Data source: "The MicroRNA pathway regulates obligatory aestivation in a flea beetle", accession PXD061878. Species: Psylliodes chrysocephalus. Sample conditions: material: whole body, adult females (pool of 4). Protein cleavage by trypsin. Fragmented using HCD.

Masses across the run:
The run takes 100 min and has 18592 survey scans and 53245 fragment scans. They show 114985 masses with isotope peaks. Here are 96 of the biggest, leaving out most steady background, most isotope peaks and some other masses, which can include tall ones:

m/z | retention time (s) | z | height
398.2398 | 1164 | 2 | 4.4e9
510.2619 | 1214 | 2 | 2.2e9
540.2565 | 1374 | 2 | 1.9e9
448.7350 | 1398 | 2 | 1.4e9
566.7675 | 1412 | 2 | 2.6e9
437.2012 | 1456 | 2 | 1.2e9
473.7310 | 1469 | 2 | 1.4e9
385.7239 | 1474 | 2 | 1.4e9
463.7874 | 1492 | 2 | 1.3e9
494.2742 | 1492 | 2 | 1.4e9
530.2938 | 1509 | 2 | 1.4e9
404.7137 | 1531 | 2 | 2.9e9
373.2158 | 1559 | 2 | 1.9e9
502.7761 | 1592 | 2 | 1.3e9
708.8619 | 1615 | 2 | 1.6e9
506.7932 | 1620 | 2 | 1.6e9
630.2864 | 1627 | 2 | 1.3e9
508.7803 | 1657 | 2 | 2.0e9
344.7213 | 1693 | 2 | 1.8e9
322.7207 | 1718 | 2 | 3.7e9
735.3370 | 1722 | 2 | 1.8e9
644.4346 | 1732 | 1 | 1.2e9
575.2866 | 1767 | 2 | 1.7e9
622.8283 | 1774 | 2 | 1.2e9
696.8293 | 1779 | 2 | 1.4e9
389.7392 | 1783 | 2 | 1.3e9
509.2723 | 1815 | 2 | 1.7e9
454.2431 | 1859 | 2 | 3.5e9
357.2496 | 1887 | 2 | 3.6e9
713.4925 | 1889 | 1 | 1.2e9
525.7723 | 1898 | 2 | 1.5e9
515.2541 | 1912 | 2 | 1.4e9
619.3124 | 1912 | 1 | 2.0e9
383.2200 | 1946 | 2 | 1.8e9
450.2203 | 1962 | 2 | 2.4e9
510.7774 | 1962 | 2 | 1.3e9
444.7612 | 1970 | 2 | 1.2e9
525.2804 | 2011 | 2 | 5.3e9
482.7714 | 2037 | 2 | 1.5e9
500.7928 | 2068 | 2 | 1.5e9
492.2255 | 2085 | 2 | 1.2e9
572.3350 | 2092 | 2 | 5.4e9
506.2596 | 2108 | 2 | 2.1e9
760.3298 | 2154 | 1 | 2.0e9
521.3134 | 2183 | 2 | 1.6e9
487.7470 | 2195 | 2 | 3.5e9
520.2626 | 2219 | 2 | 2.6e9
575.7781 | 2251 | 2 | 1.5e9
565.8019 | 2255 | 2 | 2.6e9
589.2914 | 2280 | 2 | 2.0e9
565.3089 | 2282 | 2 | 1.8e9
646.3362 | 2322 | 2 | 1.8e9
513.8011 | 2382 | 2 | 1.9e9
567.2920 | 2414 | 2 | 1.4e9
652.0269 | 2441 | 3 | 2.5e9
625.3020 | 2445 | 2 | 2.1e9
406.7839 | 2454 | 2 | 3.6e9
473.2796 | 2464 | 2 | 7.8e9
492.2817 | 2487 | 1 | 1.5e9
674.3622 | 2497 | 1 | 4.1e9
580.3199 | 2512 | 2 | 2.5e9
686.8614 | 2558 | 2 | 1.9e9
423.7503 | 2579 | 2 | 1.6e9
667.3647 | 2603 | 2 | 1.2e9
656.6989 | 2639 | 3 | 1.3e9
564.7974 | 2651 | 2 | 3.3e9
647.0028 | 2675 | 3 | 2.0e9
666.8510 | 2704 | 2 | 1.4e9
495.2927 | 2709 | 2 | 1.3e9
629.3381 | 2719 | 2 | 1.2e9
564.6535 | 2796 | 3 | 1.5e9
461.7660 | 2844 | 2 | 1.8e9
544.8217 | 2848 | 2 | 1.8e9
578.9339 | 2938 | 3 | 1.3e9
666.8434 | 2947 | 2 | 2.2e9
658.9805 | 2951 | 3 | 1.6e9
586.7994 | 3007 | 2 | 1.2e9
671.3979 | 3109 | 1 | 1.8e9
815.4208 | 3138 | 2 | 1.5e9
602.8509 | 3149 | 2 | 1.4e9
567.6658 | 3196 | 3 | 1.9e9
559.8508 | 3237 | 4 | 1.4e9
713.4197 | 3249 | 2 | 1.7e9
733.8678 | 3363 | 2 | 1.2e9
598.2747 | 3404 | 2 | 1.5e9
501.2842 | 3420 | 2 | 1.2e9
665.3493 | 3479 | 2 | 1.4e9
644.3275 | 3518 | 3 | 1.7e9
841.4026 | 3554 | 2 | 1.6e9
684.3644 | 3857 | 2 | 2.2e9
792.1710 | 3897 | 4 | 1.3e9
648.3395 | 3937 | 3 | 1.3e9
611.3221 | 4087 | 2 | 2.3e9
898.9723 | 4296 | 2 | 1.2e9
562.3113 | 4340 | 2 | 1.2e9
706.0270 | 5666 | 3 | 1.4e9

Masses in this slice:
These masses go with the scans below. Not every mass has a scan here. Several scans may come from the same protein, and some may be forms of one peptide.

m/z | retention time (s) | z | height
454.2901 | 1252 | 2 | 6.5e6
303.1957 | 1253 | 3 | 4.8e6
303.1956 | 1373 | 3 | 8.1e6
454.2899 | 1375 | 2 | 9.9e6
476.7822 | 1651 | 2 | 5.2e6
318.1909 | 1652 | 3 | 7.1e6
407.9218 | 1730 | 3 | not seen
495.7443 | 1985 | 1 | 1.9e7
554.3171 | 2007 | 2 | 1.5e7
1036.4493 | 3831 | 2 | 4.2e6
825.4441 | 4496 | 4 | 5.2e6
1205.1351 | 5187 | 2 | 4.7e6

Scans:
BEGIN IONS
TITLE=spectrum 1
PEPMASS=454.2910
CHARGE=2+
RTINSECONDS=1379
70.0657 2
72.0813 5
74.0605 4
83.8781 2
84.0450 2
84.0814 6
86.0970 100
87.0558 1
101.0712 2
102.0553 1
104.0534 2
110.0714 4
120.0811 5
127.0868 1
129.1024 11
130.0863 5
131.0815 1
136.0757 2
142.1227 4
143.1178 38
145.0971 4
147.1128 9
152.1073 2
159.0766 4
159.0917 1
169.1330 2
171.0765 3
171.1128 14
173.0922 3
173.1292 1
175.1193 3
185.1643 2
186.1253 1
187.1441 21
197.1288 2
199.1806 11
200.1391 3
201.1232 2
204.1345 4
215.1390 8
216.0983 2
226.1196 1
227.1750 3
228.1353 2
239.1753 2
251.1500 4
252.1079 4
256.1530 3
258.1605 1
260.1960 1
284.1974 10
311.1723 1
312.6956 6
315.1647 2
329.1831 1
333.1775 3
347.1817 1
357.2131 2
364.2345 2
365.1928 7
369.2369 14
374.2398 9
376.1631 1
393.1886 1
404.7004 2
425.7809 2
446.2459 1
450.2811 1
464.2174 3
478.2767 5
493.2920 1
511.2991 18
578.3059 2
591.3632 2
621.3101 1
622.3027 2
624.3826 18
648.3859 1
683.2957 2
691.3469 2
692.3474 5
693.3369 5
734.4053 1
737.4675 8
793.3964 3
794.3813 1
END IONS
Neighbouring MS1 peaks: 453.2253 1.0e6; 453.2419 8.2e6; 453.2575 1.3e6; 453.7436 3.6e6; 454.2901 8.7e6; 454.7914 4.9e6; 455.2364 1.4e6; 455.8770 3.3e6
Interpreted peaks: 147.1128: y1, 260.1960: y2, 374.2398: y3, 511.2991: y4, 256.1530: y4^2+, 624.3826: y5, 312.6956: y5^2+, 737.4675: y6, 369.2369: y6^2+, 425.7809: y7^2+, 171.1128: b2, 284.1974: b3, 648.3859: b6, 129.1024: y1-H2O, 130.0863: y1-NH3, 357.2131: y3-NH3, 493.2920: y4-H2O, 143.1178: a2, 199.1806: internal LI-CO, 200.1391: internal NI-CO, 227.1750: internal LI, 228.1353: internal NI, 251.1500: internal LH, 252.1079: internal HN, 364.2345: internal ILH, 365.1928: internal LHN, 478.2767: internal ILHN, 84.0814: immonium K-NH3, 86.0970: immonium L/I, 87.0558: immonium N, 110.0714: immonium H
Candidate: GLILHNIK (90%)

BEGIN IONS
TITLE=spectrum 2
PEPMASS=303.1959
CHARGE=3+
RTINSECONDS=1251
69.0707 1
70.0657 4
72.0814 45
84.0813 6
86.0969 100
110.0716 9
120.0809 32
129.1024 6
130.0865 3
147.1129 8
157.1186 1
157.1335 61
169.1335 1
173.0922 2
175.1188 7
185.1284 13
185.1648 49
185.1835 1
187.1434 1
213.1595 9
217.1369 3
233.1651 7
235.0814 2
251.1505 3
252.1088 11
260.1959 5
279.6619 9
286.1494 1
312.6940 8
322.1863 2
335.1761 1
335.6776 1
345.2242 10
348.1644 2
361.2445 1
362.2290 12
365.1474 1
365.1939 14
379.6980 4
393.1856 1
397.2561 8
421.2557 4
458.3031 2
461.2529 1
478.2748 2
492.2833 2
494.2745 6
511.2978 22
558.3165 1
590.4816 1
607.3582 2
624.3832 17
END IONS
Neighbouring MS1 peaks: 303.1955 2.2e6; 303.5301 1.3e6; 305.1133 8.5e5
Interpreted peaks: 147.1129: y1, 260.1959: y2, 397.2561: y3, 511.2978: y4, 624.3832: y5, 312.6940: y5^2+, 362.2290: y6^2+, 185.1284: b2, 129.1024: y1-H2O, 130.0865: y1-NH3, 494.2745: y4-NH3, 607.3582: y5-NH3, 157.1335: a2, 185.1648: internal LV-CO, 213.1595: internal LV, 251.1505: internal HL, 252.1088: internal NH, 365.1939: internal INH, 478.2748: internal INHL, 72.0814: immonium V, 84.0813: immonium K-NH3, 86.0969: immonium L/I, 110.0716: immonium H
Candidate: ALVINHLK (99%)

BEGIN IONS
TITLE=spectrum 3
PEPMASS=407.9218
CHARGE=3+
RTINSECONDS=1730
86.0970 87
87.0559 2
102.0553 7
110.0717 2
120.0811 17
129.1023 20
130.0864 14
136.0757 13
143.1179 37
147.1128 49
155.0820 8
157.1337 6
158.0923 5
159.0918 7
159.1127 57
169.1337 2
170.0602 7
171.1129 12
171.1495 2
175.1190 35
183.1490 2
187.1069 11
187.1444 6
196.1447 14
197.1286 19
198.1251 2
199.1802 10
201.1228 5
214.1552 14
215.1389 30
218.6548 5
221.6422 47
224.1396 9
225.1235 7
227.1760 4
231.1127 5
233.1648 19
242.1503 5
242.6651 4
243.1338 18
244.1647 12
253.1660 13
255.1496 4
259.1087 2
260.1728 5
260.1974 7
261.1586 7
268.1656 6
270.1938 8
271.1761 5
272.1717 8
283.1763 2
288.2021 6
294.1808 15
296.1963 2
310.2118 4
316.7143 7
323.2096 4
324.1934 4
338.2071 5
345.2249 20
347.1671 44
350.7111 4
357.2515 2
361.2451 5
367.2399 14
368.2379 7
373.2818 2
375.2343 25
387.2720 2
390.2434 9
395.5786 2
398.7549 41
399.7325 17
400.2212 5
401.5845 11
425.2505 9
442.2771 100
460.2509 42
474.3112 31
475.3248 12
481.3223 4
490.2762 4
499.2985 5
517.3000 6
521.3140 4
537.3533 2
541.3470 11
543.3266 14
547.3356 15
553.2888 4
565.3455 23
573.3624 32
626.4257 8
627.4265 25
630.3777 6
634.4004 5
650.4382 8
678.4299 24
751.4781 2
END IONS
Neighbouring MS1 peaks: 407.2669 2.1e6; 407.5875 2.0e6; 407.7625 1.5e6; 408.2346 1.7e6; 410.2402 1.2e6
Interpreted peaks: 175.1190: y1, 288.2021: y2, 345.2249: y3, 442.2771: y4, 221.6422: y4^2+, 543.3266: y5, 270.1938: b2, 565.3455: b5, 283.1763: b5^2+, 678.4299: b6, 390.2434: b7^2+, 158.0923: y1-NH3, 271.1761: y2-NH3, 425.2505: y4-NH3, 253.1660: b2-NH3, 224.1396: b4-NH3^2+, 547.3356: b5-H2O, 537.3533: a5, 650.4382: a6, 401.5845: parent-H2O^3+, 268.1656: internal PGI, 86.0970: immonium L/I
Candidate: IRPPTLTPGIR isolated at M+1 (99%)

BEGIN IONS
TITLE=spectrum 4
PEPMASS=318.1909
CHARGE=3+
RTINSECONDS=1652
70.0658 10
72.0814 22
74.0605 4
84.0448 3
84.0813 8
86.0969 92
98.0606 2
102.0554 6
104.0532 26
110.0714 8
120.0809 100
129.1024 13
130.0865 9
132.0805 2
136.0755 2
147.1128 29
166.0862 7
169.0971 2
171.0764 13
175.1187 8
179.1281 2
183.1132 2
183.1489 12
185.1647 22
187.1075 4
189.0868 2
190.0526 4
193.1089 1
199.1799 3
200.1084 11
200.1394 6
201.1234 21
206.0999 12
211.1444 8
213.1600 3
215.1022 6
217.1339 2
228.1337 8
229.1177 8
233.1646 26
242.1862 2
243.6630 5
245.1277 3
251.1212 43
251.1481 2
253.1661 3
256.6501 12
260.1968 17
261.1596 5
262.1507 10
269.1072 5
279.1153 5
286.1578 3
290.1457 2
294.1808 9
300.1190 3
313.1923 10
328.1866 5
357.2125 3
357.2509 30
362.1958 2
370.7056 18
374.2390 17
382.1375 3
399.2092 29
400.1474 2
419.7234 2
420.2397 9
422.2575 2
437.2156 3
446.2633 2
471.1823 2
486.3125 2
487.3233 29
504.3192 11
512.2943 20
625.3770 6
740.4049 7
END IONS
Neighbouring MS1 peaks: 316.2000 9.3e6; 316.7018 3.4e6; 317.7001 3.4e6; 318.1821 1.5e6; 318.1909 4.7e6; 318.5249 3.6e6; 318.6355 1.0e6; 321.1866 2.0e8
Interpreted peaks: 175.1187: y1, 262.1507: y2, 399.2092: y3, 200.1084: y3^2+, 512.2943: y4, 256.6501: y4^2+, 625.3770: y5, 313.1923: y5^2+, 740.4049: y6, 370.7056: y6^2+, 420.2397: y7^2+, 213.1600: b2, 328.1866: b3, 362.1958: y6-NH3^2+, 185.1647: a2, 72.0814: immonium V, 86.0969: immonium L/I, 110.0714: immonium H
Candidate: LVDLLHSR (99%)

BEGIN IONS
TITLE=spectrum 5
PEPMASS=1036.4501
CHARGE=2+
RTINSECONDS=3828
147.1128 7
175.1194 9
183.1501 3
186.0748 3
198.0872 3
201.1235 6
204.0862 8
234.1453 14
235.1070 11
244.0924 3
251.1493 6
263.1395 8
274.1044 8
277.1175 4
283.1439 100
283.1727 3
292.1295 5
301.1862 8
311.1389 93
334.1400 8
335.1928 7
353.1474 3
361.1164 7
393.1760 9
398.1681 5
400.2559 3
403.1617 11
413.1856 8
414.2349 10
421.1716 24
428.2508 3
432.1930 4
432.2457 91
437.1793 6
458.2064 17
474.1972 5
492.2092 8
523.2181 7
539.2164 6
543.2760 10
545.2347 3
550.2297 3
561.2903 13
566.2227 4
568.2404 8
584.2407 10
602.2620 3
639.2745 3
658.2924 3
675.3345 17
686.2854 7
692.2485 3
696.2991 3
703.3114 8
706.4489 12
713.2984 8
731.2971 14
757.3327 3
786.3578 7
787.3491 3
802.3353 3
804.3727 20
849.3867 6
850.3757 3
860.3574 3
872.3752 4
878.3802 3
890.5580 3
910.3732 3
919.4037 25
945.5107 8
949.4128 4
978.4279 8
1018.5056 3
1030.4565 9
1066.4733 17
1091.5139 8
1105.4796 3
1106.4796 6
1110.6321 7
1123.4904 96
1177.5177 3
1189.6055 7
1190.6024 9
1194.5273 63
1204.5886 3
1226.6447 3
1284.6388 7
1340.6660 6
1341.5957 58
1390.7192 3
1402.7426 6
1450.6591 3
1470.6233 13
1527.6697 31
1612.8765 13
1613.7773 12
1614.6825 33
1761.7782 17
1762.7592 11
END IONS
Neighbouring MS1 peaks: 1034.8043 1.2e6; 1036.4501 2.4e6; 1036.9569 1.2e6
Interpreted peaks: 147.1128: y1, 234.1453: y2, 335.1928: y3, 432.2457: y4, 561.2903: y5, 675.3345: y6, 804.3727: y7, 919.4037: y8, 1066.4733: y9, 1123.4904: y10, 1194.5273: y11, 1341.5957: y12, 1470.6233: y13, 1527.6697: y14, 1614.6825: y15, 1761.7782: y16, 311.1389: b2, 458.2064: b3, 545.2347: b4, 602.2620: b5, 731.2971: b6, 878.3802: b7, 949.4128: b8, 414.2349: y4-H2O, 543.2760: y5-H2O, 658.2924: y6-NH3, 786.3578: y7-H2O, 787.3491: y7-NH3, 1105.4796: y10-H2O, 1106.4796: y10-NH3, 1177.5177: y11-NH3, 872.3752: y16-H2O^2+, 584.2407: b5-H2O, 713.2984: b6-H2O, 860.3574: b7-H2O, 283.1439: a2, 703.3114: a6, 850.3757: a7, 235.1070: internal FS, 244.0924: internal EN, 274.1044: internal SGE, 277.1175: internal EF, 292.1295: internal FSG, 334.1400: internal GEF, 398.1681: internal YFS, 421.1716: internal FSGE
Candidate: FYFSGEFAGFDENEPTSK (99%)

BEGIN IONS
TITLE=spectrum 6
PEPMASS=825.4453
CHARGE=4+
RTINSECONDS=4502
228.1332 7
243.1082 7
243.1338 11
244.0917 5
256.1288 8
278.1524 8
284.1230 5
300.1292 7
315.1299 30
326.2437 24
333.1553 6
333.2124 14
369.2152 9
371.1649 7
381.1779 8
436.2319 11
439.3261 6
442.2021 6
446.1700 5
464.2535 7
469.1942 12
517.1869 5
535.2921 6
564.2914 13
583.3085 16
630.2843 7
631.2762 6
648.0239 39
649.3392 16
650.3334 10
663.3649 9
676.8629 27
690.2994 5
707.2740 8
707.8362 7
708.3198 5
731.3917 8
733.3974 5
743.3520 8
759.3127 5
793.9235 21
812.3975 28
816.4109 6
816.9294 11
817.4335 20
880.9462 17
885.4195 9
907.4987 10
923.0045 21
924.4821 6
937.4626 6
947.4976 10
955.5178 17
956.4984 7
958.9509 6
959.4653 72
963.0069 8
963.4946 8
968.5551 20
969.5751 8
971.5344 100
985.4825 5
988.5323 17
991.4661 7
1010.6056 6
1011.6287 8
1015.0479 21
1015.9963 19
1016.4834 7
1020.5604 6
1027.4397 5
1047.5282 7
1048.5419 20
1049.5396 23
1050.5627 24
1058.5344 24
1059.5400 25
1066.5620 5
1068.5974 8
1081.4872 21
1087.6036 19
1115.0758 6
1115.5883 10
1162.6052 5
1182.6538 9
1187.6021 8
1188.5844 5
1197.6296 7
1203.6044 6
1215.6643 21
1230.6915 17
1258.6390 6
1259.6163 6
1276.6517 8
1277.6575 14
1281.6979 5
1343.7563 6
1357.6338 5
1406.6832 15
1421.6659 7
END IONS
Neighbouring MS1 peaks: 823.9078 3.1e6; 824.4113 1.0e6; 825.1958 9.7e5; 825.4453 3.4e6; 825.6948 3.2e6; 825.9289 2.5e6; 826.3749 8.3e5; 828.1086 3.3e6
Interpreted peaks: 1010.6056: y10, 1230.6915: y12, 1343.7563: y13, 923.0045: y18^2+, 971.5344: y19^2+, 648.0239: y19^3+, 1015.0479: y20^2+, 1050.5627: y21^2+, 1115.0758: y22^2+, 326.2437: b3, 439.3261: b4, 955.5178: b10, 1068.5974: b11, 1197.6296: b12, 963.0069: y19-NH3^2+, 1162.6052: y23-H2O^2+, 244.0917: internal DGA, 256.1288: internal ASP, 284.1230: internal PAD, 381.1779: internal PPAD
Candidate: IVLIGDGATDLEASPPADAFIGYGGNVIRPAVK isolated at M+2 (90%)

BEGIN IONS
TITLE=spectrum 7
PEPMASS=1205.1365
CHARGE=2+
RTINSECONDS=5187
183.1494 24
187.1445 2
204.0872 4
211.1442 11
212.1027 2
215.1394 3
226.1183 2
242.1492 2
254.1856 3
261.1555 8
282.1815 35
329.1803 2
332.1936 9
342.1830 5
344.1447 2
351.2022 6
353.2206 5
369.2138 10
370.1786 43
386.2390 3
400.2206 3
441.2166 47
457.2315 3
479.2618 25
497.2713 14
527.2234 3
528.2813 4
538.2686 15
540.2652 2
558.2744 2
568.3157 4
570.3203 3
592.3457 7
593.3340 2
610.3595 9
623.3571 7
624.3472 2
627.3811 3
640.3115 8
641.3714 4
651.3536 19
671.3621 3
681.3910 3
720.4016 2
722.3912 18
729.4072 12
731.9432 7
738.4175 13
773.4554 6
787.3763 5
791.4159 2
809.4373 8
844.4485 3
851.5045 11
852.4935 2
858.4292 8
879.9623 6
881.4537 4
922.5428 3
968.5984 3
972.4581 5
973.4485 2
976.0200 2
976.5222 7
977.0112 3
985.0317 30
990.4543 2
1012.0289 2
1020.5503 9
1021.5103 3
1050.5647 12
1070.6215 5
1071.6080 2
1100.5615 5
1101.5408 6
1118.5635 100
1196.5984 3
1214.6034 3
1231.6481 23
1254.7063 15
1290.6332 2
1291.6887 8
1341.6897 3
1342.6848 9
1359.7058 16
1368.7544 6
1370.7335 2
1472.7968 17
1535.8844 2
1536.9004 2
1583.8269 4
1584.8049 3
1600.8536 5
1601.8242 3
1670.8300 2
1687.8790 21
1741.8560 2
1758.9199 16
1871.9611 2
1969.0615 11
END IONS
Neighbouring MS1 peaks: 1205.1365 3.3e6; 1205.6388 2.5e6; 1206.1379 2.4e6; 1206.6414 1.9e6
Interpreted peaks: 261.1555: y2, 332.1936: y3, 479.2618: y4, 592.3457: y5, 729.4072: y6, 1021.5103: y8, 1118.5635: y9, 1231.6481: y10, 1359.7058: y11, 1472.7968: y12, 1600.8536: y13, 1687.8790: y14, 844.4485: y14^2+, 1758.9199: y15, 879.9623: y15^2+, 1969.0615: y17, 985.0317: y17^2+, 1020.5503: y18^2+, 370.1786: b3, 441.2166: b4, 538.2686: b5, 651.3536: b6, 722.3912: b7, 1050.5647: b10, 1100.5615: y9-H2O, 1101.5408: y9-NH3, 1341.6897: y11-H2O, 1342.6848: y11-NH3, 1583.8269: y13-NH3, 976.0200: y17-H2O^2+, 976.5222: y17-NH3^2+, 1012.0289: y18-NH3^2+, 791.4159: b8-H2O, 342.1830: a3, 623.3571: a6, 183.1494: internal PI-CO, 211.1442: internal PI, 242.1492: internal QL, 282.1815: internal IAP, 329.1803: internal SQL, 353.2206: internal APIA, 369.2138: internal PIAS, 400.2206: internal IASQ, 497.2713: internal PIASQ, 527.2234: internal PYEH, 610.3595: internal PIASQL, 640.3115: internal PYEHI, 787.3763: internal PYEHIF
Candidate: C[+39.9949]IIAPIASQLQIPYEHIFANK (70%) / something else (30%)

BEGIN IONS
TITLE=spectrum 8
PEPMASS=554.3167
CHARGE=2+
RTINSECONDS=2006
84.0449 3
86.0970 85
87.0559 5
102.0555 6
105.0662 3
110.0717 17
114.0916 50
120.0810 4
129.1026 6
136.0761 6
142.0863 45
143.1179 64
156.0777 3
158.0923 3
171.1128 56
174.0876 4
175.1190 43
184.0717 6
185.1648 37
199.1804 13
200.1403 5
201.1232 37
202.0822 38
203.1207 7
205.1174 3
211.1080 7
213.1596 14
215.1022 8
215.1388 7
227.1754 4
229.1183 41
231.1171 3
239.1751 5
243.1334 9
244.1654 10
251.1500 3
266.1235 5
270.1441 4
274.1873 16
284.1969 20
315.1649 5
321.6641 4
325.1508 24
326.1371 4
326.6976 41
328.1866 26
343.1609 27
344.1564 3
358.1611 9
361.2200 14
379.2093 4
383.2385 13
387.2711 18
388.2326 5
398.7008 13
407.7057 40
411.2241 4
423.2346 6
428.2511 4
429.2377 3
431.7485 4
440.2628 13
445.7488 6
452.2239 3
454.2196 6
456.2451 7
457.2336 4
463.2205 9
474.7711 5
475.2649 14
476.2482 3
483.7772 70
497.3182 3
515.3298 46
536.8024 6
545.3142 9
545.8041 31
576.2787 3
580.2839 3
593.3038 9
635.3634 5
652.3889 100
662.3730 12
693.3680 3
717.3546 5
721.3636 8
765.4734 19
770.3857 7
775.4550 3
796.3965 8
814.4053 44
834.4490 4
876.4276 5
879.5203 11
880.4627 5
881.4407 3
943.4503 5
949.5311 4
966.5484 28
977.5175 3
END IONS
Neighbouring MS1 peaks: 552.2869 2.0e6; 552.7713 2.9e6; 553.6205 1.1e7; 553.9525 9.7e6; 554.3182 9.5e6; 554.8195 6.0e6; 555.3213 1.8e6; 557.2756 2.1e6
Interpreted peaks: 175.1190: y1, 274.1873: y2, 387.2711: y3, 515.3298: y4, 652.3889: y5, 326.6976: y5^2+, 765.4734: y6, 383.2385: y6^2+, 879.5203: y7, 440.2628: y7^2+, 966.5484: y8, 483.7772: y8^2+, 142.0863: b1, 229.1183: b2, 343.1609: b3, 456.2451: b4, 593.3038: b5, 721.3636: b6, 834.4490: b7, 158.0923: y1-NH3, 497.3182: y4-H2O, 635.3634: y5-NH3, 431.7485: y7-NH3^2+, 474.7711: y8-H2O^2+, 475.2649: y8-NH3^2+, 211.1080: b2-H2O, 325.1508: b3-H2O, 326.1371: b3-NH3, 576.2787: b5-NH3, 114.0916: a1, 201.1232: a2, 315.1649: a3, 428.2511: a4, 693.3680: a6, 545.3142: parent-H2O^2+, 545.8041: parent-NH3^2+, 174.0876: internal SN-CO, 184.0717: internal SN-H2O, 185.1648: internal IV-CO, 202.0822: internal SN, 213.1596: internal IV, 251.1500: internal IH, 266.1235: internal HQ, 379.2093: internal IHQ, 452.2239: internal SNIH, 84.0449: immonium Q-NH3, 86.0970: immonium L/I, 87.0559: immonium N, 110.0717: immonium H
Candidate: [+42.0106]-VSNIHQIVR (99%)

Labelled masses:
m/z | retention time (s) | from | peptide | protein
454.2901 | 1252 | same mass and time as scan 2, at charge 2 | ALVINHLK | Phosphoserine phosphatase (A0A9P0CCH7)
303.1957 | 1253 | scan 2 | ALVINHLK | Phosphoserine phosphatase (A0A9P0CCH7)
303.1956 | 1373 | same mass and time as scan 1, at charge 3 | GLILHNIK | -
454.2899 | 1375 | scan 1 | GLILHNIK | -
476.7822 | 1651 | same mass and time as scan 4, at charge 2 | LVDLLHSR | Phosphoserine phosphatase (A0A9P0CCH7)
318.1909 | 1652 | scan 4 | LVDLLHSR | Phosphoserine phosphatase (A0A9P0CCH7)
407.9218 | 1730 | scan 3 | IRPPTLTPGIR isolated at M+1 | Phosphoserine phosphatase (A0A9P0CCH7)
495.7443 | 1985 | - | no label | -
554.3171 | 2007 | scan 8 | [+42.0106]-VSNIHQIVR | Phosphoserine phosphatase (A0A9P0CCH7)
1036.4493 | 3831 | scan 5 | FYFSGEFAGFDENEPTSK | Phosphoserine phosphatase (A0A9P0CCH7)
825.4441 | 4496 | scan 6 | IVLIGDGATDLEASPPADAFIGYGGNVIRPAVK isolated at M+2 | Phosphoserine phosphatase (A0A9P0CCH7)
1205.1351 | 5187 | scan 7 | C[+39.9949]IIAPIASQLQIPYEHIFANK (uncertain) | Phosphoserine phosphatase (A0A9P0CCH7), if the peptide is right

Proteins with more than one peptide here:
- Scans 2, 3, 4, 5, 6 and 8: 6 peptides of Phosphoserine phosphatase (PSYICH_LOCUS497, A0A9P0CCH7). These scans cover residues 2-10, 80-90, 92-99, 135-152, 157-164 and 172-204 of its 223 residues. Scan 7 may belong here too.